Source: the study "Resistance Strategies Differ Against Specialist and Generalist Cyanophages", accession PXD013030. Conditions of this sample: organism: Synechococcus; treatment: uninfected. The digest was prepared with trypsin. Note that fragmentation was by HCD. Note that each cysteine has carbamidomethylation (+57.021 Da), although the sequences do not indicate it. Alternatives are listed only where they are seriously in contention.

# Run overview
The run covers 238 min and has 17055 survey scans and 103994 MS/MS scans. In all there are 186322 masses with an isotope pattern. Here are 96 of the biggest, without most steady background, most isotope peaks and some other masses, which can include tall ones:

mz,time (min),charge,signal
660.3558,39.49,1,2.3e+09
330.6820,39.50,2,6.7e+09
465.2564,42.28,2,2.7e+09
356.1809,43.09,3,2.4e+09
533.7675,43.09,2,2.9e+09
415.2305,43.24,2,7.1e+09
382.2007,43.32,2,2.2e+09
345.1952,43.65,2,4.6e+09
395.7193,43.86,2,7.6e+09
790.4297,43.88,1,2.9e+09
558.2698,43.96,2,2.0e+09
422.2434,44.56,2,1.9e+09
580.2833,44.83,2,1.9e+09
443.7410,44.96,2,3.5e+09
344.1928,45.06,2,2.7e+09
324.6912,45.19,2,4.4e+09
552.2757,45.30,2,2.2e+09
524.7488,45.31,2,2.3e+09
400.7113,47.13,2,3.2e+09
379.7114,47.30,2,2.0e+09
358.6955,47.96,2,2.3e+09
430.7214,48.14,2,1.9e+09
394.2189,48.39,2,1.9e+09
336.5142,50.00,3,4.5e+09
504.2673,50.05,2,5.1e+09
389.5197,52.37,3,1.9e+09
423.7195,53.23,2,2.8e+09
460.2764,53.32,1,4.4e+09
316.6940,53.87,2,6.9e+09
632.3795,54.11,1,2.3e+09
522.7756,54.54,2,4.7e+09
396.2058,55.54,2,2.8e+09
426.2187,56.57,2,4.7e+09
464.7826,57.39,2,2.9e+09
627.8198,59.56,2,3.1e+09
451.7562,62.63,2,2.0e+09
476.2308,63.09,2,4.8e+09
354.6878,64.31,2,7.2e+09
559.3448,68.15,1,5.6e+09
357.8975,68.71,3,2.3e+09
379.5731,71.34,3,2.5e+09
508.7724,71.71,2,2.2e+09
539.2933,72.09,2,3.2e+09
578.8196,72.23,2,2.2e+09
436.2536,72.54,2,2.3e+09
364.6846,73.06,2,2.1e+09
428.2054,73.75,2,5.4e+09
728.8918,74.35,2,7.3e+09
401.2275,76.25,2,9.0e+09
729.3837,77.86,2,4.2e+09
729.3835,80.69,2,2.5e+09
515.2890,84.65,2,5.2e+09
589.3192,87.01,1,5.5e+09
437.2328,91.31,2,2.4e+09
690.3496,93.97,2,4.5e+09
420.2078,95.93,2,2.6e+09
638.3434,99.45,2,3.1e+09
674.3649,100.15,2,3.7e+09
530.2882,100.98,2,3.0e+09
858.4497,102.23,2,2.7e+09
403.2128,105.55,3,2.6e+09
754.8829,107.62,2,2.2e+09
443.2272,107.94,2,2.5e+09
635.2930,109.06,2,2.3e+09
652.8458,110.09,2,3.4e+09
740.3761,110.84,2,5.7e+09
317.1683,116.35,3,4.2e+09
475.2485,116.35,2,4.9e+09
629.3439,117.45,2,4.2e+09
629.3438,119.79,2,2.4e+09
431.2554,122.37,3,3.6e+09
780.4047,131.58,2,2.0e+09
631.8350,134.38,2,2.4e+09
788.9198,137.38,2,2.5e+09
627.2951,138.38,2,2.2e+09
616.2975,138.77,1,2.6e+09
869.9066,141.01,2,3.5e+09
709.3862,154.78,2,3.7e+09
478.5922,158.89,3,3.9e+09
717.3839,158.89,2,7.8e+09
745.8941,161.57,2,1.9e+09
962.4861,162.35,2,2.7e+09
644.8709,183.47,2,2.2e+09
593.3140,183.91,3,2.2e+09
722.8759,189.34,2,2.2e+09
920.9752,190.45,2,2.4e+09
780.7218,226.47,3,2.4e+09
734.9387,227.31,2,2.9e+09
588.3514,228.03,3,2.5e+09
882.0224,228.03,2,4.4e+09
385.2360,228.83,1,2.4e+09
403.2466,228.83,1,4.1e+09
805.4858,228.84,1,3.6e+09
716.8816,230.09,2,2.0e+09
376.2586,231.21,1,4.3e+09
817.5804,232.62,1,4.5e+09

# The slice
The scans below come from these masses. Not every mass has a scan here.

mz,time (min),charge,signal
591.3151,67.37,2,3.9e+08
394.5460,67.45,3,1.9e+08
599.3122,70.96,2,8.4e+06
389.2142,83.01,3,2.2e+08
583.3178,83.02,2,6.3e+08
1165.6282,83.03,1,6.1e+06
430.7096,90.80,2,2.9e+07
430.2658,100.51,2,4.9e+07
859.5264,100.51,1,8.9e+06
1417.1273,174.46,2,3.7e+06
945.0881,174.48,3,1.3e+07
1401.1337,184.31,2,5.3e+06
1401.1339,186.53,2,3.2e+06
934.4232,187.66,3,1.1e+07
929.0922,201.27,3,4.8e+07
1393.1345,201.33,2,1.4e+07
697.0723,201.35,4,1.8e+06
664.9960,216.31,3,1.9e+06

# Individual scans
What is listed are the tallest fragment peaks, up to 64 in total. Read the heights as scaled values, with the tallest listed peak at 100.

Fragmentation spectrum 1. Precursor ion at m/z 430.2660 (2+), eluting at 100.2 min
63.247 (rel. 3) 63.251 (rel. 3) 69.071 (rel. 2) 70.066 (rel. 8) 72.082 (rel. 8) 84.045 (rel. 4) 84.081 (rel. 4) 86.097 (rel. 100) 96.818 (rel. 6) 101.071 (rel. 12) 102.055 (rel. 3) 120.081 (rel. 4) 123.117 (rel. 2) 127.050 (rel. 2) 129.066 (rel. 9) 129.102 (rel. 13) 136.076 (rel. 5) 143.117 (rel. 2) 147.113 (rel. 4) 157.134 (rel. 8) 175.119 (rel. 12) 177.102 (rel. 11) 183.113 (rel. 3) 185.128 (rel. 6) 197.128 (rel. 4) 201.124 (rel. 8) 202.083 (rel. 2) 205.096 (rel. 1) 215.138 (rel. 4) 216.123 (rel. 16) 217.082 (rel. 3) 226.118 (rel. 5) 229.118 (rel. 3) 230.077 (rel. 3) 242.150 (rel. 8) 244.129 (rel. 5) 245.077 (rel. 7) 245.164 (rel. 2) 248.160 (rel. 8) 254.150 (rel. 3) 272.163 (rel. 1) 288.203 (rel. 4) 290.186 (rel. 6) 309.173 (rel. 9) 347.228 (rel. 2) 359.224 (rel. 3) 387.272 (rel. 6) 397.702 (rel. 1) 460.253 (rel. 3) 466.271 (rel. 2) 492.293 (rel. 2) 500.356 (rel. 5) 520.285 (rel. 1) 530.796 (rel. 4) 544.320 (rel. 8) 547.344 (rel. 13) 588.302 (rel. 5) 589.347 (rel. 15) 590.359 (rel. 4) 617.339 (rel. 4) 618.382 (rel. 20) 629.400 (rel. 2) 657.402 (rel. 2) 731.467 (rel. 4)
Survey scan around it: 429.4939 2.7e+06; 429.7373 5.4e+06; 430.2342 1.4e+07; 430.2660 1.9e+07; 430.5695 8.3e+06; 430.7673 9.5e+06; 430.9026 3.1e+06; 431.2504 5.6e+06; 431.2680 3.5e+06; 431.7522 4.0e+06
Match: GALASLVTK
Match confidence: confident
Peak assignments:
63.247 (rel. 3) [?] 63.251 (rel. 3) [?] 69.071 (rel. 2) [?] 70.066 (rel. 8) [?] 72.082 (rel. 8) [immonium V] 84.045 (rel. 4) [?] 84.081 (rel. 4) [immonium K-NH3] 86.097 (rel. 100) [immonium L/I] 96.818 (rel. 6) [?] 101.071 (rel. 12) [a(2)] 102.055 (rel. 3) [?] 120.081 (rel. 4) [?] 123.117 (rel. 2) [?] 127.050 (rel. 2) [?] 129.066 (rel. 9) [b(2)] 129.102 (rel. 13) [y(1)-H2O] 136.076 (rel. 5) [?] 143.117 (rel. 2) [?] 147.113 (rel. 4) [y(1)] 157.134 (rel. 8) [internal-AL-CO] 175.119 (rel. 12) [?] 177.102 (rel. 11) [?] 183.113 (rel. 3) [internal-SL-H2O] 185.128 (rel. 6) [internal-AL] 197.128 (rel. 4) [?] 201.124 (rel. 8) [internal-SL] 202.083 (rel. 2) [?] 205.096 (rel. 1) [?] 215.138 (rel. 4) [?] 216.123 (rel. 16) [?] 217.082 (rel. 3) [?] 226.118 (rel. 5) [?] 229.118 (rel. 3) [?] 230.077 (rel. 3) [?] 242.150 (rel. 8) [b(3)] 244.129 (rel. 5) [?] 245.077 (rel. 7) [?] 245.164 (rel. 2) [?] 248.160 (rel. 8) [y(2)] 254.150 (rel. 3) [internal-LAS-H2O] 272.163 (rel. 1) [internal-LAS] 288.203 (rel. 4) [?] 290.186 (rel. 6) [?] 309.173 (rel. 9) [?] 347.228 (rel. 2) [y(3)] 359.224 (rel. 3) [?] 387.272 (rel. 6) [?] 397.702 (rel. 1) [?] 460.253 (rel. 3) [?] 466.271 (rel. 2) [?] 492.293 (rel. 2) [?] 500.356 (rel. 5) [?] 520.285 (rel. 1) [?] 530.796 (rel. 4) [?] 544.320 (rel. 8) [?] 547.344 (rel. 13) [y(5)] 588.302 (rel. 5) [?] 589.347 (rel. 15) [?] 590.359 (rel. 4) [?] 617.339 (rel. 4) [?] 618.382 (rel. 20) [y(6)] 629.400 (rel. 2) [?] 657.402 (rel. 2) [?] 731.467 (rel. 4) [y(7)]

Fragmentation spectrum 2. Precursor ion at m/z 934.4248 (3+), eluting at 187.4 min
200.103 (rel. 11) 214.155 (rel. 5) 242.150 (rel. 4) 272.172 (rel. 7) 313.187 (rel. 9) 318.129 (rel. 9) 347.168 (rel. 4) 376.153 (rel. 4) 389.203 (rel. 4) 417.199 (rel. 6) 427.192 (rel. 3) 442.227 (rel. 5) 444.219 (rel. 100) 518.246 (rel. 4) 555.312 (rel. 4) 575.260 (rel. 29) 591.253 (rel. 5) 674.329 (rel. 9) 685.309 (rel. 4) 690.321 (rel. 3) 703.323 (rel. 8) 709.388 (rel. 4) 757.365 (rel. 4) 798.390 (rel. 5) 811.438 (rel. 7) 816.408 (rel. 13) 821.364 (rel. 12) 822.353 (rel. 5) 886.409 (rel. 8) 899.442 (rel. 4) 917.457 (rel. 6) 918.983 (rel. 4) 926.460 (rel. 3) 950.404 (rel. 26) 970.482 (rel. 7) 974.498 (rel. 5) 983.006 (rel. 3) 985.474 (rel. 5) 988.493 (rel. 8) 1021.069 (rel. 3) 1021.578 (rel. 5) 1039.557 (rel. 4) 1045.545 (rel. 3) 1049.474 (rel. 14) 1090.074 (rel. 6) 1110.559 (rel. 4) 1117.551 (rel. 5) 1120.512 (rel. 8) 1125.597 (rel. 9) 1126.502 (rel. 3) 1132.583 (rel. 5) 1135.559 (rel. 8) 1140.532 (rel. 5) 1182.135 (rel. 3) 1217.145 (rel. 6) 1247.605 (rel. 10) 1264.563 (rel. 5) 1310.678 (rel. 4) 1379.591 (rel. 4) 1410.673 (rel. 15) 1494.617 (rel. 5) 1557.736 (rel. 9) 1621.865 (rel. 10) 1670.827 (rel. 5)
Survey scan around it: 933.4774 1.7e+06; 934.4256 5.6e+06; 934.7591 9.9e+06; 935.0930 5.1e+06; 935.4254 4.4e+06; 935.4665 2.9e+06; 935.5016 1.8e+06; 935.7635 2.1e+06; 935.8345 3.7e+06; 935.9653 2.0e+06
Match: TTDVTGQITAFTADDGSAVEM(ox)VMPGDR
Match confidence: likely
Alternatives: TTDVTGQITAFTADDGSAVEMVM(ox)PGDR (unlikely)
Peak assignments (first sequence):
200.103 (rel. 11) [?] 214.155 (rel. 5) [internal-QI-CO] 242.150 (rel. 4) [internal-QI] 272.172 (rel. 7) [?] 313.187 (rel. 9) [?] 318.129 (rel. 9) [b(3)] 347.168 (rel. 4) [y(3)] 376.153 (rel. 4) [internal-VEM(ox)] 389.203 (rel. 4) [a(4)] 417.199 (rel. 6) [b(4)] 427.192 (rel. 3) [y(4)-NH3] 442.227 (rel. 5) [?] 444.219 (rel. 100) [y(4)] 518.246 (rel. 4) [b(5)] 555.312 (rel. 4) [?] 575.260 (rel. 29) [?] 591.253 (rel. 5) [?] 674.329 (rel. 9) [y(6)] 685.309 (rel. 4) [b(7)-H2O] 690.321 (rel. 3) [?] 703.323 (rel. 8) [b(7)] 709.388 (rel. 4) [?] 757.365 (rel. 4) [y(7)-CH4SO] 798.390 (rel. 5) [?] 811.438 (rel. 7) [?] 816.408 (rel. 13) [b(8)] 821.364 (rel. 12) [y(7)] 822.353 (rel. 5) [?] 886.409 (rel. 8) [y(8)-CH4SO] 899.442 (rel. 4) [b(9)-H2O] 917.457 (rel. 6) [b(9)] 918.983 (rel. 4) [?] 926.460 (rel. 3) [?] 950.404 (rel. 26) [y(8)] 970.482 (rel. 7) [b(10)-H2O] 974.498 (rel. 5) [?] 983.006 (rel. 3) [?] 985.474 (rel. 5) [y(9)-CH4SO] 988.493 (rel. 8) [b(10)] 1021.069 (rel. 3) [?] 1021.578 (rel. 5) [?] 1039.557 (rel. 4) [?] 1045.545 (rel. 3) [?] 1049.474 (rel. 14) [y(9)] 1090.074 (rel. 6) [?] 1110.559 (rel. 4) [?] 1117.551 (rel. 5) [b(11)-H2O] 1120.512 (rel. 8) [y(10)] 1125.597 (rel. 9) [?] 1126.502 (rel. 3) [?] 1132.583 (rel. 5) [?] 1135.559 (rel. 8) [b(11)] 1140.532 (rel. 5) [?] 1182.135 (rel. 3) [?] 1217.145 (rel. 6) [?] 1247.605 (rel. 10) [?] 1264.563 (rel. 5) [y(12)] 1310.678 (rel. 4) [?] 1379.591 (rel. 4) [y(13)] 1410.673 (rel. 15) [?] 1494.617 (rel. 5) [y(14)] 1557.736 (rel. 9) [?] 1621.865 (rel. 10) [?] 1670.827 (rel. 5) [?]

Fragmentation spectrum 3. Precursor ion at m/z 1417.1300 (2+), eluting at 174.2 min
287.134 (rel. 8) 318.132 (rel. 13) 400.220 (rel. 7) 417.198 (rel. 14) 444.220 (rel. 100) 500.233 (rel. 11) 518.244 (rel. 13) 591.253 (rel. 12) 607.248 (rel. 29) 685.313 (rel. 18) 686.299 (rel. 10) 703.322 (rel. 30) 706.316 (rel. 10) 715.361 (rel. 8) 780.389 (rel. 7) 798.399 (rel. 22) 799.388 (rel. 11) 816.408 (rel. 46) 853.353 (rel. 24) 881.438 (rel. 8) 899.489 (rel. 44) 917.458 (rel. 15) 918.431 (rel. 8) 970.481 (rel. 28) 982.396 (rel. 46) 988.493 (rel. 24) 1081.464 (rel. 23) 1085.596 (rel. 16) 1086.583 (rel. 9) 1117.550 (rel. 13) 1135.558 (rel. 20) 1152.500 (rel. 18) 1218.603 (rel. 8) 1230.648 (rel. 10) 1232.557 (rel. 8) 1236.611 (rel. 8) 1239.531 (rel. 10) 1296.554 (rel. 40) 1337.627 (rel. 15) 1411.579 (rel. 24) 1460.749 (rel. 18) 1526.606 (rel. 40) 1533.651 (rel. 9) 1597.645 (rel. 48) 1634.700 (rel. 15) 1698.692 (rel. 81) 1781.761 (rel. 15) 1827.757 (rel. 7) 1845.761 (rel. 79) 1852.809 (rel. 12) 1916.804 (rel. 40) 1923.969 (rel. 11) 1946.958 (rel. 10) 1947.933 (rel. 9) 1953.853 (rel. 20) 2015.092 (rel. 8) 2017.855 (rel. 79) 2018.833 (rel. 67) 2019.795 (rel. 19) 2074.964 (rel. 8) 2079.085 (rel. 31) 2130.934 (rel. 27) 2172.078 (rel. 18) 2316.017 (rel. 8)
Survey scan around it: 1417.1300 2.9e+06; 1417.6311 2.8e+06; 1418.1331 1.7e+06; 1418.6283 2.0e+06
Match: TTDVTGQITAFTADDGSAVEM(ox)VM(diox)PGDR
Match confidence: probable
Peak assignments:
287.134 (rel. 8) [internal-TGQ] 318.132 (rel. 13) [b(3)] 400.220 (rel. 7) [internal-TGQI] 417.198 (rel. 14) [b(4)] 444.220 (rel. 100) [y(4)] 500.233 (rel. 11) [b(5)-H2O] 518.244 (rel. 13) [b(5)] 591.253 (rel. 12) [?] 607.248 (rel. 29) [y(5)] 685.313 (rel. 18) [b(7)-H2O] 686.299 (rel. 10) [b(7)-NH3] 703.322 (rel. 30) [b(7)] 706.316 (rel. 10) [y(6)] 715.361 (rel. 8) [?] 780.389 (rel. 7) [?] 798.399 (rel. 22) [b(8)-H2O] 799.388 (rel. 11) [b(8)-NH3] 816.408 (rel. 46) [b(8)] 853.353 (rel. 24) [y(7)] 881.438 (rel. 8) [?] 899.489 (rel. 44) [?] 917.458 (rel. 15) [b(9)] 918.431 (rel. 8) [?] 970.481 (rel. 28) [b(10)-H2O] 982.396 (rel. 46) [y(8)] 988.493 (rel. 24) [b(10)] 1081.464 (rel. 23) [y(9)] 1085.596 (rel. 16) [?] 1086.583 (rel. 9) [?] 1117.550 (rel. 13) [b(11)-H2O] 1135.558 (rel. 20) [b(11)] 1152.500 (rel. 18) [y(10)] 1218.603 (rel. 8) [b(12)-H2O] 1230.648 (rel. 10) [?] 1232.557 (rel. 8) [y(12)-CH4SO] 1236.611 (rel. 8) [b(12)] 1239.531 (rel. 10) [y(11)] 1296.554 (rel. 40) [y(12)] 1337.627 (rel. 15) [?] 1411.579 (rel. 24) [y(13)] 1460.749 (rel. 18) [?] 1526.606 (rel. 40) [y(14)] 1533.651 (rel. 9) [y(15)-CH4SO] 1597.645 (rel. 48) [y(15)] 1634.700 (rel. 15) [y(16)-CH4SO] 1698.692 (rel. 81) [y(16)] 1781.761 (rel. 15) [y(17)-CH4SO] 1827.757 (rel. 7) [y(17)-H2O] 1845.761 (rel. 79) [y(17)] 1852.809 (rel. 12) [y(18)-CH4SO] 1916.804 (rel. 40) [y(18)] 1923.969 (rel. 11) [?] 1946.958 (rel. 10) [?] 1947.933 (rel. 9) [?] 1953.853 (rel. 20) [y(19)-CH4SO] 2015.092 (rel. 8) [?] 2017.855 (rel. 79) [y(19)] 2018.833 (rel. 67) [?] 2019.795 (rel. 19) [?] 2074.964 (rel. 8) [?] 2079.085 (rel. 31) [?] 2130.934 (rel. 27) [y(20)] 2172.078 (rel. 18) [?] 2316.017 (rel. 8) [y(22)]

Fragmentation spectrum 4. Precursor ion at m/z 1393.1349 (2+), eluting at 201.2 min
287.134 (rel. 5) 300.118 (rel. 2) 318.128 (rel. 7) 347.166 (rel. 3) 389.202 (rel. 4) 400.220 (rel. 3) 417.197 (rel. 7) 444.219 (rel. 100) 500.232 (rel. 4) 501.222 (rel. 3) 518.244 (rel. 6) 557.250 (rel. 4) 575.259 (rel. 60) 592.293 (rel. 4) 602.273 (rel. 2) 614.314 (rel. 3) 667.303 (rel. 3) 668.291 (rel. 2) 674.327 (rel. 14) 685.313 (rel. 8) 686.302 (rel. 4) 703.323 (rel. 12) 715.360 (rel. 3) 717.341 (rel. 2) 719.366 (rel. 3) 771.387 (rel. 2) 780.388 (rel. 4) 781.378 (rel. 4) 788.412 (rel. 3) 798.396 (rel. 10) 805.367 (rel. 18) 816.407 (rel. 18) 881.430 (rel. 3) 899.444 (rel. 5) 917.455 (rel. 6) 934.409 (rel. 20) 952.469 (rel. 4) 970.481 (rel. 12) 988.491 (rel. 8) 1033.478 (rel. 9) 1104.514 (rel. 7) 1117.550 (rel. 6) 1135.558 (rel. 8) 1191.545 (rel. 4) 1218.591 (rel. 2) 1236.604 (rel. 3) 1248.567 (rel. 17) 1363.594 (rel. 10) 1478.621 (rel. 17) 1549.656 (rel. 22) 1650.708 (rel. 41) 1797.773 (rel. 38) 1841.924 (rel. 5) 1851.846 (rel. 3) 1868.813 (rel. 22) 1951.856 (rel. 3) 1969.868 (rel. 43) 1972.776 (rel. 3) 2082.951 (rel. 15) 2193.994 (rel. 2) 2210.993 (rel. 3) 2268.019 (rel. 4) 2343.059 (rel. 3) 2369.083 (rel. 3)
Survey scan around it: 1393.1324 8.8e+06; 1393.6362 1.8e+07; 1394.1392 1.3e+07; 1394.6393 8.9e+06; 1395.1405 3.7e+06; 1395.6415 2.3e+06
Against scan 3, this peptide measures about 47.99 Da lighter. The peaks in common include that scan's b(5), b(7), b(8), b(9), b(10), b(11), b(12) and y(4). Moved by the same mass: scan 3's y(7) to 805.367, y(8) to 934.409, y(9) to 1033.478, y(10) to 1104.514, y(11) to 1191.545.
Match: TTDVTGQITAFTADDGSAVEMVMPGDR
Match confidence: confident
Peak assignments:
287.134 (rel. 5) [internal-TGQ] 300.118 (rel. 2) [b(3)-H2O] 318.128 (rel. 7) [b(3)] 347.166 (rel. 3) [y(3)] 389.202 (rel. 4) [a(4)] 400.220 (rel. 3) [internal-TGQI] 417.197 (rel. 7) [b(4)] 444.219 (rel. 100) [y(4)] 500.232 (rel. 4) [b(5)-H2O] 501.222 (rel. 3) [?] 518.244 (rel. 6) [b(5)] 557.250 (rel. 4) [b(6)-H2O] 575.259 (rel. 60) [?] 592.293 (rel. 4) [?] 602.273 (rel. 2) [?] 614.314 (rel. 3) [?] 667.303 (rel. 3) [?] 668.291 (rel. 2) [?] 674.327 (rel. 14) [y(6)] 685.313 (rel. 8) [b(7)-H2O] 686.302 (rel. 4) [b(7)-NH3] 703.323 (rel. 12) [b(7)] 715.360 (rel. 3) [?] 717.341 (rel. 2) [?] 719.366 (rel. 3) [?] 771.387 (rel. 2) [?] 780.388 (rel. 4) [?] 781.378 (rel. 4) [?] 788.412 (rel. 3) [a(8)] 798.396 (rel. 10) [b(8)-H2O] 805.367 (rel. 18) [y(7)] 816.407 (rel. 18) [b(8)] 881.430 (rel. 3) [?] 899.444 (rel. 5) [b(9)-H2O] 917.455 (rel. 6) [b(9)] 934.409 (rel. 20) [y(8)] 952.469 (rel. 4) [?] 970.481 (rel. 12) [b(10)-H2O] 988.491 (rel. 8) [b(10)] 1033.478 (rel. 9) [y(9)] 1104.514 (rel. 7) [y(10)] 1117.550 (rel. 6) [b(11)-H2O] 1135.558 (rel. 8) [b(11)] 1191.545 (rel. 4) [y(11)] 1218.591 (rel. 2) [b(12)-H2O] 1236.604 (rel. 3) [b(12)] 1248.567 (rel. 17) [y(12)] 1363.594 (rel. 10) [y(13)] 1478.621 (rel. 17) [y(14)] 1549.656 (rel. 22) [y(15)] 1650.708 (rel. 41) [y(16)] 1797.773 (rel. 38) [y(17)] 1841.924 (rel. 5) [?] 1851.846 (rel. 3) [b(19)] 1868.813 (rel. 22) [y(18)] 1951.856 (rel. 3) [y(19)-H2O] 1969.868 (rel. 43) [y(19)] 1972.776 (rel. 3) [?] 2082.951 (rel. 15) [y(20)] 2193.994 (rel. 2) [b(22)-NH3] 2210.993 (rel. 3) [b(22)] 2268.019 (rel. 4) [y(22)] 2343.059 (rel. 3) [?] 2369.083 (rel. 3) [y(23)]

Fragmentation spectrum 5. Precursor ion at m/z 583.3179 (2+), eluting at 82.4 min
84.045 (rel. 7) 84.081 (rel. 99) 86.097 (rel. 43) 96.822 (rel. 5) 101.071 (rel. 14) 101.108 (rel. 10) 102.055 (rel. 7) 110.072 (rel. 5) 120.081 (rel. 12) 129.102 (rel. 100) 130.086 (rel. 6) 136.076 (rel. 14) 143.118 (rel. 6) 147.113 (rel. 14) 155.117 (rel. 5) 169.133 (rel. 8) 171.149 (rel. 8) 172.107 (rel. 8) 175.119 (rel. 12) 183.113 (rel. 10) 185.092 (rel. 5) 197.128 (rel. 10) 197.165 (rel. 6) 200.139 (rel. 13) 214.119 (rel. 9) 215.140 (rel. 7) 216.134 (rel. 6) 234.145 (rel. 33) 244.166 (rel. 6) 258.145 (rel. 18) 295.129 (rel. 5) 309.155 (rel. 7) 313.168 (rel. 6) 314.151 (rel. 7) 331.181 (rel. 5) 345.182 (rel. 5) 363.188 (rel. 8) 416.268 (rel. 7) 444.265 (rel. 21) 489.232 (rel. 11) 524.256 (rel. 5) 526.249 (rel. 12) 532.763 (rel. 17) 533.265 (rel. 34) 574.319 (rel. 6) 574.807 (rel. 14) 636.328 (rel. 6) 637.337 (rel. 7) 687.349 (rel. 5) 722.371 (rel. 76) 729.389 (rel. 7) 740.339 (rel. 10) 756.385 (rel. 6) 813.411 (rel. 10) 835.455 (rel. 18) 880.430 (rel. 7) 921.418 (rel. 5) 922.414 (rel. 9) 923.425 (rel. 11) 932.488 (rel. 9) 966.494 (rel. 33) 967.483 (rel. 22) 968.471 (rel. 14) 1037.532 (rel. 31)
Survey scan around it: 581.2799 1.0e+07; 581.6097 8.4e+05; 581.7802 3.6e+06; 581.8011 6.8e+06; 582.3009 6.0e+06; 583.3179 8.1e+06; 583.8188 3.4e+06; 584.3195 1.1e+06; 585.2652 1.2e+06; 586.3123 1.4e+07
Match: KAMLPVYESK
Match confidence: confident
Peak assignments:
84.045 (rel. 7) [immonium E-H2O] 84.081 (rel. 99) [immonium K-NH3] 86.097 (rel. 43) [immonium L/I] 96.822 (rel. 5) [?] 101.071 (rel. 14) [?] 101.108 (rel. 10) [a(1)] 102.055 (rel. 7) [immonium E] 110.072 (rel. 5) [?] 120.081 (rel. 12) [?] 129.102 (rel. 100) [y(1)-H2O] 130.086 (rel. 6) [y(1)-NH3] 136.076 (rel. 14) [immonium Y] 143.118 (rel. 6) [?] 147.113 (rel. 14) [y(1)] 155.117 (rel. 5) [?] 169.133 (rel. 8) [internal-PV-CO] 171.149 (rel. 8) [?] 172.107 (rel. 8) [?] 175.119 (rel. 12) [?] 183.113 (rel. 10) [b(2)-NH3] 185.092 (rel. 5) [?] 197.128 (rel. 10) [internal-PV] 197.165 (rel. 6) [?] 200.139 (rel. 13) [b(2)] 214.119 (rel. 9) [?] 215.140 (rel. 7) [?] 216.134 (rel. 6) [y(2)-H2O] 234.145 (rel. 33) [y(2)] 244.166 (rel. 6) [?] 258.145 (rel. 18) [?] 295.129 (rel. 5) [?] 309.155 (rel. 7) [?] 313.168 (rel. 6) [?] 314.151 (rel. 7) [b(3)-NH3] 331.181 (rel. 5) [b(3)] 345.182 (rel. 5) [?] 363.188 (rel. 8) [y(3)] 416.268 (rel. 7) [a(4)] 444.265 (rel. 21) [b(4)] 489.232 (rel. 11) [internal-PVYE] 524.256 (rel. 5) [?] 526.249 (rel. 12) [y(4)] 532.763 (rel. 17) [?] 533.265 (rel. 34) [?] 574.319 (rel. 6) [?] 574.807 (rel. 14) [precursor-NH3++] 636.328 (rel. 6) [?] 637.337 (rel. 7) [?] 687.349 (rel. 5) [?] 722.371 (rel. 76) [y(6)] 729.389 (rel. 7) [?] 740.339 (rel. 10) [?] 756.385 (rel. 6) [?] 813.411 (rel. 10) [?] 835.455 (rel. 18) [y(7)] 880.430 (rel. 7) [?] 921.418 (rel. 5) [?] 922.414 (rel. 9) [?] 923.425 (rel. 11) [?] 932.488 (rel. 9) [b(8)] 966.494 (rel. 33) [y(8)] 967.483 (rel. 22) [?] 968.471 (rel. 14) [?] 1037.532 (rel. 31) [y(9)]

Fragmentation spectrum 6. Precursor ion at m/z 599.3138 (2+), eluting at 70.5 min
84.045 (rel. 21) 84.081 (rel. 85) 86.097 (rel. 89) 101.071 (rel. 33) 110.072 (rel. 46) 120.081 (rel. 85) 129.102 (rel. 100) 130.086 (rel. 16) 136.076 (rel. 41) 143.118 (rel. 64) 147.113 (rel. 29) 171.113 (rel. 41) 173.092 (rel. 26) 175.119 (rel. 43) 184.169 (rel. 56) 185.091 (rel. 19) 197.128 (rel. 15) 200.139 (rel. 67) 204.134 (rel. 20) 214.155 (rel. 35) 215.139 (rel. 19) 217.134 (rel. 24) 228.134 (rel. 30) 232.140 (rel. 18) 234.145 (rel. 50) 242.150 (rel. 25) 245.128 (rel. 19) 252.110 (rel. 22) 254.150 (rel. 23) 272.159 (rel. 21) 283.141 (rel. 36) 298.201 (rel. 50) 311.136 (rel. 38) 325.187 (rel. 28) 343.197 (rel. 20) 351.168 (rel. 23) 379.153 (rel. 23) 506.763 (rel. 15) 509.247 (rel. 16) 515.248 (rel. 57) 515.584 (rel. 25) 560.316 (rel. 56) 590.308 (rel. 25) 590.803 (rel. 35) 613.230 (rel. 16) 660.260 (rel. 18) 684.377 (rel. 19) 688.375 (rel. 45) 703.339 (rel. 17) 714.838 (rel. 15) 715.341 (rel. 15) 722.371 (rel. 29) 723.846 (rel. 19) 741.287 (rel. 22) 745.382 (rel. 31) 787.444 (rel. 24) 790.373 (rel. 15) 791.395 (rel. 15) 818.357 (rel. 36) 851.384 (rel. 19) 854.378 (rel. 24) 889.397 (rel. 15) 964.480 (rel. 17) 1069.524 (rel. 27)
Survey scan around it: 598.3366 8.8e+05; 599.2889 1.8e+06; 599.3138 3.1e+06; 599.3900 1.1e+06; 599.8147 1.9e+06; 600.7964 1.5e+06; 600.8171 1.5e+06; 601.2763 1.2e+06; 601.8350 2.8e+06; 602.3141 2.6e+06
Against scan 5, the neutral mass is about 31.99 Da heavier. The peaks in common include that scan's b(2), y(1), y(2) and y(6). Moved by the same mass: that scan's b(8) to 964.480, y(9) to 1069.524.
Match: KAM(diox)LPVYESK
Match confidence: likely
Peak assignments:
84.045 (rel. 21) [immonium E-H2O] 84.081 (rel. 85) [immonium K-NH3] 86.097 (rel. 89) [immonium L/I] 101.071 (rel. 33) [?] 110.072 (rel. 46) [?] 120.081 (rel. 85) [?] 129.102 (rel. 100) [y(1)-H2O] 130.086 (rel. 16) [y(1)-NH3] 136.076 (rel. 41) [immonium Y] 143.118 (rel. 64) [?] 147.113 (rel. 29) [y(1)] 171.113 (rel. 41) [?] 173.092 (rel. 26) [?] 175.119 (rel. 43) [?] 184.169 (rel. 56) [?] 185.091 (rel. 19) [?] 197.128 (rel. 15) [?] 200.139 (rel. 67) [b(2)] 204.134 (rel. 20) [?] 214.155 (rel. 35) [?] 215.139 (rel. 19) [?] 217.134 (rel. 24) [?] 228.134 (rel. 30) [?] 232.140 (rel. 18) [?] 234.145 (rel. 50) [y(2)] 242.150 (rel. 25) [?] 245.128 (rel. 19) [?] 252.110 (rel. 22) [?] 254.150 (rel. 23) [?] 272.159 (rel. 21) [?] 283.141 (rel. 36) [?] 298.201 (rel. 50) [?] 311.136 (rel. 38) [?] 325.187 (rel. 28) [?] 343.197 (rel. 20) [?] 351.168 (rel. 23) [?] 379.153 (rel. 23) [?] 506.763 (rel. 15) [?] 509.247 (rel. 16) [?] 515.248 (rel. 57) [?] 515.584 (rel. 25) [?] 560.316 (rel. 56) [?] 590.308 (rel. 25) [precursor-H2O++] 590.803 (rel. 35) [precursor-NH3++] 613.230 (rel. 16) [?] 660.260 (rel. 18) [?] 684.377 (rel. 19) [?] 688.375 (rel. 45) [?] 703.339 (rel. 17) [?] 714.838 (rel. 15) [?] 715.341 (rel. 15) [?] 722.371 (rel. 29) [y(6)] 723.846 (rel. 19) [?] 741.287 (rel. 22) [?] 745.382 (rel. 31) [?] 787.444 (rel. 24) [?] 790.373 (rel. 15) [?] 791.395 (rel. 15) [?] 818.357 (rel. 36) [?] 851.384 (rel. 19) [?] 854.378 (rel. 24) [?] 889.397 (rel. 15) [?] 964.480 (rel. 17) [b(8)] 1069.524 (rel. 27) [y(9)]

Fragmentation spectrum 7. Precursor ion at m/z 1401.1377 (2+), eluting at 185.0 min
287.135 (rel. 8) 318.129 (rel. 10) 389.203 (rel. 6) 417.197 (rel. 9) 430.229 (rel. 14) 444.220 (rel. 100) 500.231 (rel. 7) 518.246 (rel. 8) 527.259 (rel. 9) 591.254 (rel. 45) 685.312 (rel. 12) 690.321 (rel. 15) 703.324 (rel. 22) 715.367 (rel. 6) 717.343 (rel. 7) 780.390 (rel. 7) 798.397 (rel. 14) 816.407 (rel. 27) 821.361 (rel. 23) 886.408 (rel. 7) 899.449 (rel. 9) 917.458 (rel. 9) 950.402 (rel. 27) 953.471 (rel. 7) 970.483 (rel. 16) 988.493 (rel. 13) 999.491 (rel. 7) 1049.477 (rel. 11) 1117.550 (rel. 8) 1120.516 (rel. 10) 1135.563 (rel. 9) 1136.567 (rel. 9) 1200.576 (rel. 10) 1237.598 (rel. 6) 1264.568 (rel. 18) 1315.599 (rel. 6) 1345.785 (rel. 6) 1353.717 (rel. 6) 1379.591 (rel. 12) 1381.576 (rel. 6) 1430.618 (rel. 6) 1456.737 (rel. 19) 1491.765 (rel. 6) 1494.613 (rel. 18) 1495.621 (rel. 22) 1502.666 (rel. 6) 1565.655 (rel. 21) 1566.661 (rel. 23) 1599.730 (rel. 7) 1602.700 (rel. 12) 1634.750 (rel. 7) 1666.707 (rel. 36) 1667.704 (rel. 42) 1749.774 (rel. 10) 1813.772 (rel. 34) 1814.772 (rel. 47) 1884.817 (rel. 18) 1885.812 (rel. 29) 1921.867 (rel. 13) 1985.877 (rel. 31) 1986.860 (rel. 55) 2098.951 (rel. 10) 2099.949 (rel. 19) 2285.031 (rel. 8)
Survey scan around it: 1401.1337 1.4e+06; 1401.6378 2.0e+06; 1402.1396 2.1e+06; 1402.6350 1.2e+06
Against scan 4, the neutral mass is about 16.01 Da heavier. Recurring here: scan 4's b(4), b(5), b(7), b(8), b(9), b(10), b(11) and y(4). Shifted by that mass: scan 4's y(6) to 690.321, y(7) to 821.361, y(8) to 950.402, y(9) to 1049.477, y(10) to 1120.516.
Match: TTDVTGQITAFTADDGSAVEMVM(ox)PGDR
Match confidence: confident
Peak assignments:
287.135 (rel. 8) [internal-TGQ] 318.129 (rel. 10) [b(3)] 389.203 (rel. 6) [a(4)] 417.197 (rel. 9) [b(4)] 430.229 (rel. 14) [?] 444.220 (rel. 100) [y(4)] 500.231 (rel. 7) [b(5)-H2O] 518.246 (rel. 8) [b(5)] 527.259 (rel. 9) [y(5)-CH4SO] 591.254 (rel. 45) [y(5)] 685.312 (rel. 12) [b(7)-H2O] 690.321 (rel. 15) [y(6)] 703.324 (rel. 22) [b(7)] 715.367 (rel. 6) [?] 717.343 (rel. 7) [?] 780.390 (rel. 7) [?] 798.397 (rel. 14) [b(8)-H2O] 816.407 (rel. 27) [b(8)] 821.361 (rel. 23) [y(7)] 886.408 (rel. 7) [y(8)-CH4SO] 899.449 (rel. 9) [b(9)-H2O] 917.458 (rel. 9) [b(9)] 950.402 (rel. 27) [y(8)] 953.471 (rel. 7) [?] 970.483 (rel. 16) [b(10)-H2O] 988.493 (rel. 13) [b(10)] 999.491 (rel. 7) [?] 1049.477 (rel. 11) [y(9)] 1117.550 (rel. 8) [b(11)-H2O] 1120.516 (rel. 10) [y(10)] 1135.563 (rel. 9) [b(11)] 1136.567 (rel. 9) [b(11) isotope] 1200.576 (rel. 10) [?] 1237.598 (rel. 6) [?] 1264.568 (rel. 18) [y(12)] 1315.599 (rel. 6) [y(13)-CH4SO] 1345.785 (rel. 6) [?] 1353.717 (rel. 6) [?] 1379.591 (rel. 12) [y(13)] 1381.576 (rel. 6) [?] 1430.618 (rel. 6) [y(14)-CH4SO] 1456.737 (rel. 19) [?] 1491.765 (rel. 6) [?] 1494.613 (rel. 18) [y(14)] 1495.621 (rel. 22) [y(14) isotope] 1502.666 (rel. 6) [?] 1565.655 (rel. 21) [y(15)] 1566.661 (rel. 23) [y(15) isotope] 1599.730 (rel. 7) [?] 1602.700 (rel. 12) [y(16)-CH4SO] 1634.750 (rel. 7) [?] 1666.707 (rel. 36) [y(16)] 1667.704 (rel. 42) [y(16) isotope] 1749.774 (rel. 10) [y(17)-CH4SO] 1813.772 (rel. 34) [y(17)] 1814.772 (rel. 47) [y(17) isotope] 1884.817 (rel. 18) [y(18)] 1885.812 (rel. 29) [y(18) isotope] 1921.867 (rel. 13) [y(19)-CH4SO] 1985.877 (rel. 31) [y(19)] 1986.860 (rel. 55) [?] 2098.951 (rel. 10) [y(20)] 2099.949 (rel. 19) [y(20) isotope] 2285.031 (rel. 8) [?]

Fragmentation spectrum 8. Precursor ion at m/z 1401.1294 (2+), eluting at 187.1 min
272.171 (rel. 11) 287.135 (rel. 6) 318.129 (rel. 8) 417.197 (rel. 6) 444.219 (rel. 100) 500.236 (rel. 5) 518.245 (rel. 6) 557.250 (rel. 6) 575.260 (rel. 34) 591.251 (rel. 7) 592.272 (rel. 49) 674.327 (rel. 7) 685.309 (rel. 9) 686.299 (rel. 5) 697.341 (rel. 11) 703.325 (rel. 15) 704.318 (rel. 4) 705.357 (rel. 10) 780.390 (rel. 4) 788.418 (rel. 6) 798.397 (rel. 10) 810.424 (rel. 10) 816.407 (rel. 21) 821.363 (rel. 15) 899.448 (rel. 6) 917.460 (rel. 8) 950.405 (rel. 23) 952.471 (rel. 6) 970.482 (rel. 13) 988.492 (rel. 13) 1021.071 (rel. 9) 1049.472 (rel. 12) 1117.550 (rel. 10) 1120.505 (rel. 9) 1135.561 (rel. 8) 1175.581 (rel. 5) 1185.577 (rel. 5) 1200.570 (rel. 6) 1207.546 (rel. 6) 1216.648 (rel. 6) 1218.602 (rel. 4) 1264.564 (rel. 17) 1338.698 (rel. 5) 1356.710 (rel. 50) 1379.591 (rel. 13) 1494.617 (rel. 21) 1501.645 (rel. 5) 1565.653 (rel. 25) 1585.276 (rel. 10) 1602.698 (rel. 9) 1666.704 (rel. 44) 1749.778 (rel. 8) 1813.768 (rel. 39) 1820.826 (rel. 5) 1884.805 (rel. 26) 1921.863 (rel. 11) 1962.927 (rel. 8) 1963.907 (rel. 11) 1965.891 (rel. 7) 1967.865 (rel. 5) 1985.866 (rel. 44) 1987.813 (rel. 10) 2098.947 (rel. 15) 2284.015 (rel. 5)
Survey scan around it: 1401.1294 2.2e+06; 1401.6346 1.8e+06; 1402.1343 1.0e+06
Same precursor as scan 7, but 2 min later. A modification may sit on another residue here, which would move the fragments between the two sites. Shared peaks include scan 7's y(13), y(14), y(15), y(16), y(17), y(18), y(19) and y(20).
Match: TTDVTGQITAFTADDGSAVEM(ox)VMPGDR
Match confidence: probable
Alternatives: TTDVTGQITAFTADDGSAVEMVM(ox)PGDR (unlikely)
Peak assignments (first sequence):
272.171 (rel. 11) [?] 287.135 (rel. 6) [internal-TGQ] 318.129 (rel. 8) [b(3)] 417.197 (rel. 6) [b(4)] 444.219 (rel. 100) [y(4)] 500.236 (rel. 5) [b(5)-H2O] 518.245 (rel. 6) [b(5)] 557.250 (rel. 6) [b(6)-H2O] 575.260 (rel. 34) [?] 591.251 (rel. 7) [?] 592.272 (rel. 49) [?] 674.327 (rel. 7) [y(6)] 685.309 (rel. 9) [b(7)-H2O] 686.299 (rel. 5) [b(7)-NH3] 697.341 (rel. 11) [?] 703.325 (rel. 15) [b(7)] 704.318 (rel. 4) [?] 705.357 (rel. 10) [?] 780.390 (rel. 4) [?] 788.418 (rel. 6) [a(8)] 798.397 (rel. 10) [b(8)-H2O] 810.424 (rel. 10) [?] 816.407 (rel. 21) [b(8)] 821.363 (rel. 15) [y(7)] 899.448 (rel. 6) [b(9)-H2O] 917.460 (rel. 8) [b(9)] 950.405 (rel. 23) [y(8)] 952.471 (rel. 6) [?] 970.482 (rel. 13) [b(10)-H2O] 988.492 (rel. 13) [b(10)] 1021.071 (rel. 9) [?] 1049.472 (rel. 12) [y(9)] 1117.550 (rel. 10) [b(11)-H2O] 1120.505 (rel. 9) [y(10)] 1135.561 (rel. 8) [b(11)] 1175.581 (rel. 5) [?] 1185.577 (rel. 5) [?] 1200.570 (rel. 6) [y(12)-CH4SO] 1207.546 (rel. 6) [y(11)] 1216.648 (rel. 6) [?] 1218.602 (rel. 4) [b(12)-H2O] 1264.564 (rel. 17) [y(12)] 1338.698 (rel. 5) [?] 1356.710 (rel. 50) [?] 1379.591 (rel. 13) [y(13)] 1494.617 (rel. 21) [y(14)] 1501.645 (rel. 5) [?] 1565.653 (rel. 25) [y(15)] 1585.276 (rel. 10) [?] 1602.698 (rel. 9) [y(16)-CH4SO] 1666.704 (rel. 44) [y(16)] 1749.778 (rel. 8) [y(17)-CH4SO] 1813.768 (rel. 39) [y(17)] 1820.826 (rel. 5) [?] 1884.805 (rel. 26) [y(18)] 1921.863 (rel. 11) [y(19)-CH4SO] 1962.927 (rel. 8) [?] 1963.907 (rel. 11) [?] 1965.891 (rel. 7) [?] 1967.865 (rel. 5) [?] 1985.866 (rel. 44) [y(19)] 1987.813 (rel. 10) [?] 2098.947 (rel. 15) [y(20)] 2284.015 (rel. 5) [y(22)]

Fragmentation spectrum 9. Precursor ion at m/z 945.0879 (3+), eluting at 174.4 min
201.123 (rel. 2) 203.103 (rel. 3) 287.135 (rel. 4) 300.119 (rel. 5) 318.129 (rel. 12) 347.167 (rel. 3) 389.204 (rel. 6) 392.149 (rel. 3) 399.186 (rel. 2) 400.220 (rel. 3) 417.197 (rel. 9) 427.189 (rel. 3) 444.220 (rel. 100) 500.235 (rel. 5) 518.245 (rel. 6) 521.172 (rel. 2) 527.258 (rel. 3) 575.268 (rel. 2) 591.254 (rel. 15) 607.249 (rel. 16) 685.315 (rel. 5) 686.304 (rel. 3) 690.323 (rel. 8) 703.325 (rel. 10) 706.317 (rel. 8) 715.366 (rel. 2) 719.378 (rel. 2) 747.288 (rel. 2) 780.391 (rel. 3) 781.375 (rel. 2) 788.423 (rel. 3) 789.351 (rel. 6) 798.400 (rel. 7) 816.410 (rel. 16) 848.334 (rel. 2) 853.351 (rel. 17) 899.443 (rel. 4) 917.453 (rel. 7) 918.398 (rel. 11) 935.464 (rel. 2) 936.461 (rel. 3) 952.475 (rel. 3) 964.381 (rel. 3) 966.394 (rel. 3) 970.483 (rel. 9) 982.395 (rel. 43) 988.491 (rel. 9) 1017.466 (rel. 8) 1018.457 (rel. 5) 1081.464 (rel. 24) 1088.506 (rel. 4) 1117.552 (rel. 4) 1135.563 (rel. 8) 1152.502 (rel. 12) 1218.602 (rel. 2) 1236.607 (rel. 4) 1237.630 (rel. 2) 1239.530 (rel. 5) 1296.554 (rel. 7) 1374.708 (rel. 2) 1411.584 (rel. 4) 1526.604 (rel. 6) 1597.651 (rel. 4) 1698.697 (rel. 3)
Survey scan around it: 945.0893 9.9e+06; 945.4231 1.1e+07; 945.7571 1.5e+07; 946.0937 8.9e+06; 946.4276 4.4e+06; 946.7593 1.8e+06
Same neutral mass as scan 3, in a different charge state and at about the same time. The peaks in common include that scan's y(9), y(10), y(11), y(12), y(13), y(14), y(15) and y(16).
Match: TTDVTGQITAFTADDGSAVEM(ox)VM(diox)PGDR
Match confidence: probable
Peak assignments:
201.123 (rel. 2) [internal-VT] 203.103 (rel. 3) [b(2)] 287.135 (rel. 4) [internal-TGQ] 300.119 (rel. 5) [b(3)-H2O] 318.129 (rel. 12) [b(3)] 347.167 (rel. 3) [y(3)] 389.204 (rel. 6) [a(4)] 392.149 (rel. 3) [?] 399.186 (rel. 2) [b(4)-H2O] 400.220 (rel. 3) [internal-TGQI] 417.197 (rel. 9) [b(4)] 427.189 (rel. 3) [?] 444.220 (rel. 100) [y(4)] 500.235 (rel. 5) [b(5)-H2O] 518.245 (rel. 6) [b(5)] 521.172 (rel. 2) [?] 527.258 (rel. 3) [?] 575.268 (rel. 2) [b(6)] 591.254 (rel. 15) [?] 607.249 (rel. 16) [y(5)] 685.315 (rel. 5) [b(7)-H2O] 686.304 (rel. 3) [b(7)-NH3] 690.323 (rel. 8) [?] 703.325 (rel. 10) [b(7)] 706.317 (rel. 8) [y(6)] 715.366 (rel. 2) [?] 719.378 (rel. 2) [?] 747.288 (rel. 2) [?] 780.391 (rel. 3) [?] 781.375 (rel. 2) [?] 788.423 (rel. 3) [?] 789.351 (rel. 6) [y(7)-CH4SO] 798.400 (rel. 7) [b(8)-H2O] 816.410 (rel. 16) [b(8)] 848.334 (rel. 2) [?] 853.351 (rel. 17) [y(7)] 899.443 (rel. 4) [b(9)-H2O] 917.453 (rel. 7) [b(9)] 918.398 (rel. 11) [y(8)-CH4SO] 935.464 (rel. 2) [?] 936.461 (rel. 3) [?] 952.475 (rel. 3) [?] 964.381 (rel. 3) [y(8)-H2O] 966.394 (rel. 3) [?] 970.483 (rel. 9) [b(10)-H2O] 982.395 (rel. 43) [y(8)] 988.491 (rel. 9) [b(10)] 1017.466 (rel. 8) [y(9)-CH4SO] 1018.457 (rel. 5) [?] 1081.464 (rel. 24) [y(9)] 1088.506 (rel. 4) [y(10)-CH4SO] 1117.552 (rel. 4) [b(11)-H2O] 1135.563 (rel. 8) [b(11)] 1152.502 (rel. 12) [y(10)] 1218.602 (rel. 2) [b(12)-H2O] 1236.607 (rel. 4) [b(12)] 1237.630 (rel. 2) [?] 1239.530 (rel. 5) [y(11)] 1296.554 (rel. 7) [y(12)] 1374.708 (rel. 2) [?] 1411.584 (rel. 4) [y(13)] 1526.604 (rel. 6) [y(14)] 1597.651 (rel. 4) [y(15)] 1698.697 (rel. 3) [y(16)]

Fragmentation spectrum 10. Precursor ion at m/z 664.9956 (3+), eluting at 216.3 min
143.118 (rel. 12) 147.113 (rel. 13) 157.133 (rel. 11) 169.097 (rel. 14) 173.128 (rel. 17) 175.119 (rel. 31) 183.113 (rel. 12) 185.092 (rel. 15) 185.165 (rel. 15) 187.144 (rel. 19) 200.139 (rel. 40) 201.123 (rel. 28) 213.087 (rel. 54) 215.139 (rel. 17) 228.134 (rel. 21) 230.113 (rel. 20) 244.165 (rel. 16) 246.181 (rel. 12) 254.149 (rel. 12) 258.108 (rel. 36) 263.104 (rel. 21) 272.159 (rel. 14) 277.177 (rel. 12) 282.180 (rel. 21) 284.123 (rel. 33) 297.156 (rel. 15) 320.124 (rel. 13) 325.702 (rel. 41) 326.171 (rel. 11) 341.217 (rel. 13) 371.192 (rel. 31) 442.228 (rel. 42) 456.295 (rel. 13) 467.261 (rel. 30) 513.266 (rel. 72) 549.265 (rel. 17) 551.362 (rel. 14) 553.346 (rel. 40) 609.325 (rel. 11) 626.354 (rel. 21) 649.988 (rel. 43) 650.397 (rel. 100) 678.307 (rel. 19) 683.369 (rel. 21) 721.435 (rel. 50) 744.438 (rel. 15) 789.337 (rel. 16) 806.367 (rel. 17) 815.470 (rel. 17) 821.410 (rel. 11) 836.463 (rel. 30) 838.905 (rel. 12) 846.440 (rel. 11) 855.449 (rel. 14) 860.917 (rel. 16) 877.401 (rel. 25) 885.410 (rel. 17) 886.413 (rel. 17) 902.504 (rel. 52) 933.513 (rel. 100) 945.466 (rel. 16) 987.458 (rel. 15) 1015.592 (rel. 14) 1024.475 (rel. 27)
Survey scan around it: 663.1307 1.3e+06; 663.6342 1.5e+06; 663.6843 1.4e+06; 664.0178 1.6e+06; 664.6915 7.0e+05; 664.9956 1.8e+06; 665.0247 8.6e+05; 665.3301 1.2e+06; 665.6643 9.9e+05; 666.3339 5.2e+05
Match: NLLEQTAAQFAQQ(deam)GMDVK
Match confidence: probable
Peak assignments:
143.118 (rel. 12) [?] 147.113 (rel. 13) [y(1)] 157.133 (rel. 11) [?] 169.097 (rel. 14) [?] 173.128 (rel. 17) [?] 175.119 (rel. 31) [?] 183.113 (rel. 12) [?] 185.092 (rel. 15) [?] 185.165 (rel. 15) [?] 187.144 (rel. 19) [?] 200.139 (rel. 40) [a(2)] 201.123 (rel. 28) [?] 213.087 (rel. 54) [?] 215.139 (rel. 17) [?] 228.134 (rel. 21) [b(2)] 230.113 (rel. 20) [?] 244.165 (rel. 16) [?] 246.181 (rel. 12) [y(2)] 254.149 (rel. 12) [?] 258.108 (rel. 36) [?] 263.104 (rel. 21) [?] 272.159 (rel. 14) [?] 277.177 (rel. 12) [?] 282.180 (rel. 21) [?] 284.123 (rel. 33) [?] 297.156 (rel. 15) [?] 320.124 (rel. 13) [?] 325.702 (rel. 41) [?] 326.171 (rel. 11) [?] 341.217 (rel. 13) [b(3)] 371.192 (rel. 31) [?] 442.228 (rel. 42) [?] 456.295 (rel. 13) [?] 467.261 (rel. 30) [?] 513.266 (rel. 72) [?] 549.265 (rel. 17) [y(5)] 551.362 (rel. 14) [?] 553.346 (rel. 40) [?] 609.325 (rel. 11) [?] 626.354 (rel. 21) [?] 649.988 (rel. 43) [?] 650.397 (rel. 100) [?] 678.307 (rel. 19) [y(6)] 683.369 (rel. 21) [?] 721.435 (rel. 50) [?] 744.438 (rel. 15) [?] 789.337 (rel. 16) [y(7)-NH3] 806.367 (rel. 17) [y(7)] 815.470 (rel. 17) [?] 821.410 (rel. 11) [?] 836.463 (rel. 30) [?] 838.905 (rel. 12) [?] 846.440 (rel. 11) [?] 855.449 (rel. 14) [?] 860.917 (rel. 16) [?] 877.401 (rel. 25) [y(8)] 885.410 (rel. 17) [?] 886.413 (rel. 17) [?] 902.504 (rel. 52) [?] 933.513 (rel. 100) [?] 945.466 (rel. 16) [?] 987.458 (rel. 15) [?] 1015.592 (rel. 14) [?] 1024.475 (rel. 27) [y(9)]

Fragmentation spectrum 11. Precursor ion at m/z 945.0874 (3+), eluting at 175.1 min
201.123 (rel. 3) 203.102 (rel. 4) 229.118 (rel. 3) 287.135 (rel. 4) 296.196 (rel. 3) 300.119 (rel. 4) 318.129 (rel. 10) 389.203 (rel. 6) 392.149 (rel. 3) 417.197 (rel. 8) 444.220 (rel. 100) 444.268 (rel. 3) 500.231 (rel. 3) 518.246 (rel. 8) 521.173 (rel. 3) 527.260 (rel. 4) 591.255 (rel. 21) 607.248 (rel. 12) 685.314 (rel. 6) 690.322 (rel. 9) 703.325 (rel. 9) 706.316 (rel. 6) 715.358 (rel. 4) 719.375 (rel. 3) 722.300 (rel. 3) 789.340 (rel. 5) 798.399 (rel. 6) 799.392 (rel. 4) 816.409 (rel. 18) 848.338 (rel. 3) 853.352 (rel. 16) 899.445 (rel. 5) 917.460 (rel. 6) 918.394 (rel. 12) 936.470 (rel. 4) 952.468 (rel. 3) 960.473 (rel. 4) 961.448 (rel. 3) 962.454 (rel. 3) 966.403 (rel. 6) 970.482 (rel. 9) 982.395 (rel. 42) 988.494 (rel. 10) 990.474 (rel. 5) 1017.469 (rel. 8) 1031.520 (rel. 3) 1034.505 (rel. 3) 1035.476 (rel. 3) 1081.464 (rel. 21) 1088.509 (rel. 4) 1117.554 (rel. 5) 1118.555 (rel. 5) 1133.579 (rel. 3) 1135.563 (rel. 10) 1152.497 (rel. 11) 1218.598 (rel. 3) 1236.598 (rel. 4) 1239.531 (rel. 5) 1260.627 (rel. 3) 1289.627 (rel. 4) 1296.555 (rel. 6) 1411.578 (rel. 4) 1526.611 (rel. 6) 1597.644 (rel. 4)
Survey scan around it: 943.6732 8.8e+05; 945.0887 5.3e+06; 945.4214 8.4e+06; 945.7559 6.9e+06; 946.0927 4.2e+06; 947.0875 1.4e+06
Same precursor as scan 9. A modification may sit on another residue here, which would move the fragments between the two sites. Recurring here: scan 9's y(8), y(9), y(10), y(11), y(12), y(13), y(14) and y(15).
Match: TTDVTGQITAFTADDGSAVEM(diox)VM(ox)PGDR
Match confidence: probable
Peak assignments:
201.123 (rel. 3) [internal-VT] 203.102 (rel. 4) [b(2)] 229.118 (rel. 3) [internal-VE] 287.135 (rel. 4) [internal-TGQ] 296.196 (rel. 3) [?] 300.119 (rel. 4) [b(3)-H2O] 318.129 (rel. 10) [b(3)] 389.203 (rel. 6) [a(4)] 392.149 (rel. 3) [internal-VEM(diox)] 417.197 (rel. 8) [b(4)] 444.220 (rel. 100) [y(4)] 444.268 (rel. 3) [?] 500.231 (rel. 3) [b(5)-H2O] 518.246 (rel. 8) [b(5)] 521.173 (rel. 3) [?] 527.260 (rel. 4) [y(5)-CH4SO] 591.255 (rel. 21) [y(5)] 607.248 (rel. 12) [?] 685.314 (rel. 6) [b(7)-H2O] 690.322 (rel. 9) [y(6)] 703.325 (rel. 9) [b(7)] 706.316 (rel. 6) [?] 715.358 (rel. 4) [?] 719.375 (rel. 3) [?] 722.300 (rel. 3) [?] 789.340 (rel. 5) [?] 798.399 (rel. 6) [b(8)-H2O] 799.392 (rel. 4) [?] 816.409 (rel. 18) [b(8)] 848.338 (rel. 3) [?] 853.352 (rel. 16) [y(7)] 899.445 (rel. 5) [b(9)-H2O] 917.460 (rel. 6) [b(9)] 918.394 (rel. 12) [y(8)-CH4SO] 936.470 (rel. 4) [?] 952.468 (rel. 3) [?] 960.473 (rel. 4) [?] 961.448 (rel. 3) [?] 962.454 (rel. 3) [?] 966.403 (rel. 6) [?] 970.482 (rel. 9) [b(10)-H2O] 982.395 (rel. 42) [y(8)] 988.494 (rel. 10) [b(10)] 990.474 (rel. 5) [?] 1017.469 (rel. 8) [y(9)-CH4SO] 1031.520 (rel. 3) [?] 1034.505 (rel. 3) [?] 1035.476 (rel. 3) [?] 1081.464 (rel. 21) [y(9)] 1088.509 (rel. 4) [y(10)-CH4SO] 1117.554 (rel. 5) [b(11)-H2O] 1118.555 (rel. 5) [b(11)-H2O isotope] 1133.579 (rel. 3) [?] 1135.563 (rel. 10) [b(11)] 1152.497 (rel. 11) [y(10)] 1218.598 (rel. 3) [b(12)-H2O] 1236.598 (rel. 4) [b(12)] 1239.531 (rel. 5) [y(11)] 1260.627 (rel. 3) [?] 1289.627 (rel. 4) [b(13)-H2O] 1296.555 (rel. 6) [y(12)] 1411.578 (rel. 4) [y(13)] 1526.611 (rel. 6) [y(14)] 1597.644 (rel. 4) [y(15)]

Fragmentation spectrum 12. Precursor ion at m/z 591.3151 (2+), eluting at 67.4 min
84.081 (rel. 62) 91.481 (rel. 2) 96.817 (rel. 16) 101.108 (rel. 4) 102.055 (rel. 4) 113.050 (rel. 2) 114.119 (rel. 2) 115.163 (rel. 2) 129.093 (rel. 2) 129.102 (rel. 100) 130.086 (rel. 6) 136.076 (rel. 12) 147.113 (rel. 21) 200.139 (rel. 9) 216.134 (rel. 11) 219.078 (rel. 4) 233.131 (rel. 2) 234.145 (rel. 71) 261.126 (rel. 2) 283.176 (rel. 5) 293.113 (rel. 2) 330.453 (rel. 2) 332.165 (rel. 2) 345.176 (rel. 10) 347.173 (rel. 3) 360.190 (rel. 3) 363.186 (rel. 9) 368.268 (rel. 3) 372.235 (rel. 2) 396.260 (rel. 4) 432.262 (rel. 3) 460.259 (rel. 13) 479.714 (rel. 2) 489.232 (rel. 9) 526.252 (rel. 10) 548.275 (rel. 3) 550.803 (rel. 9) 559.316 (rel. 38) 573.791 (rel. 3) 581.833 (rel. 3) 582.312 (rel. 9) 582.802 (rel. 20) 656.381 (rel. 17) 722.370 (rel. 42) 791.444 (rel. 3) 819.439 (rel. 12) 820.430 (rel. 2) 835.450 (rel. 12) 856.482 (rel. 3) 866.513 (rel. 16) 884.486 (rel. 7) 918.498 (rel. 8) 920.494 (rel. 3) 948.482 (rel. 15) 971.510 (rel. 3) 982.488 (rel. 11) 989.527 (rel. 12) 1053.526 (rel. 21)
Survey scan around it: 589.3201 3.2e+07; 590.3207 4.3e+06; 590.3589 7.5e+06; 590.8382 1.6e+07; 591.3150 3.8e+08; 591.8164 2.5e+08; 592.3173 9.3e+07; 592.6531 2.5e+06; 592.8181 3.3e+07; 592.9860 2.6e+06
Relative to scan 5, the neutral mass is about 15.99 Da heavier. Shared peaks include scan 5's b(2), y(1), y(2), y(3), y(4), y(6) and y(7). Shifted by that mass: that scan's b(3) to 347.173, b(4) to 460.259, b(8) to 948.482, y(8) to 982.488, y(9) to 1053.526.
Match: KAM(ox)LPVYESK
Match confidence: confident
Peak assignments:
84.081 (rel. 62) [immonium K-NH3] 91.481 (rel. 2) [?] 96.817 (rel. 16) [?] 101.108 (rel. 4) [a(1)] 102.055 (rel. 4) [immonium E] 113.050 (rel. 2) [?] 114.119 (rel. 2) [?] 115.163 (rel. 2) [?] 129.093 (rel. 2) [?] 129.102 (rel. 100) [y(1)-H2O] 130.086 (rel. 6) [y(1)-NH3] 136.076 (rel. 12) [immonium Y] 147.113 (rel. 21) [y(1)] 200.139 (rel. 9) [b(2)] 216.134 (rel. 11) [y(2)-H2O] 219.078 (rel. 4) [internal-AM(ox)] 233.131 (rel. 2) [internal-M(ox)L-CO] 234.145 (rel. 71) [y(2)] 261.126 (rel. 2) [internal-M(ox)L] 283.176 (rel. 5) [b(3)-CH4SO] 293.113 (rel. 2) [internal-YE] 330.453 (rel. 2) [?] 332.165 (rel. 2) [internal-AM(ox)L] 345.176 (rel. 10) [y(3)-H2O] 347.173 (rel. 3) [b(3)] 360.190 (rel. 3) [internal-PVY] 363.186 (rel. 9) [y(3)] 368.268 (rel. 3) [?] 372.235 (rel. 2) [?] 396.260 (rel. 4) [b(4)-CH4SO] 432.262 (rel. 3) [a(4)] 460.259 (rel. 13) [b(4)] 479.714 (rel. 2) [?] 489.232 (rel. 9) [internal-PVYE] 526.252 (rel. 10) [y(4)] 548.275 (rel. 3) [?] 550.803 (rel. 9) [?] 559.316 (rel. 38) [precursor-CH4SO++] 573.791 (rel. 3) [?] 581.833 (rel. 3) [?] 582.312 (rel. 9) [precursor-H2O++] 582.802 (rel. 20) [precursor-NH3++] 656.381 (rel. 17) [b(6)] 722.370 (rel. 42) [y(6)] 791.444 (rel. 3) [a(7)] 819.439 (rel. 12) [b(7)] 820.430 (rel. 2) [?] 835.450 (rel. 12) [y(7)] 856.482 (rel. 3) [?] 866.513 (rel. 16) [?] 884.486 (rel. 7) [b(8)-CH4SO] 918.498 (rel. 8) [?] 920.494 (rel. 3) [a(8)] 948.482 (rel. 15) [b(8)] 971.510 (rel. 3) [b(9)-CH4SO] 982.488 (rel. 11) [y(8)] 989.527 (rel. 12) [y(9)-CH4SO] 1053.526 (rel. 21) [y(9)]

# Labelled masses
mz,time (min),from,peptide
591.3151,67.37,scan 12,KAM(ox)LPVYESK
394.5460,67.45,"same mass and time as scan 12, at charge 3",KAM(ox)LPVYESK
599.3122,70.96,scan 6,KAM(diox)LPVYESK (uncertain)
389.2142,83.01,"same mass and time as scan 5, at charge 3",KAMLPVYESK
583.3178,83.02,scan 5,KAMLPVYESK
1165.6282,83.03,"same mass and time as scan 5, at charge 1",KAMLPVYESK
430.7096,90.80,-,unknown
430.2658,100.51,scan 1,GALASLVTK
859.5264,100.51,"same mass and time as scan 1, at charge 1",GALASLVTK
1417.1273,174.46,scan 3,TTDVTGQITAFTADDGSAVEM(ox)VM(diox)PGDR
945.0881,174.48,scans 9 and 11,TTDVTGQITAFTADDGSAVEM(ox)VM(diox)PGDR
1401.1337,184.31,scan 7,TTDVTGQITAFTADDGSAVEMVM(ox)PGDR
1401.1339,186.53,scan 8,TTDVTGQITAFTADDGSAVEM(ox)VMPGDR (site uncertain)
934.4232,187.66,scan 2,TTDVTGQITAFTADDGSAVEM(ox)VMPGDR (site uncertain)
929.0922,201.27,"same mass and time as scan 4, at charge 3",TTDVTGQITAFTADDGSAVEMVMPGDR
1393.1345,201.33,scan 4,TTDVTGQITAFTADDGSAVEMVMPGDR
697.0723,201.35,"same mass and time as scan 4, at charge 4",TTDVTGQITAFTADDGSAVEMVMPGDR
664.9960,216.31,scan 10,NLLEQTAAQFAQQ(deam)GMDVK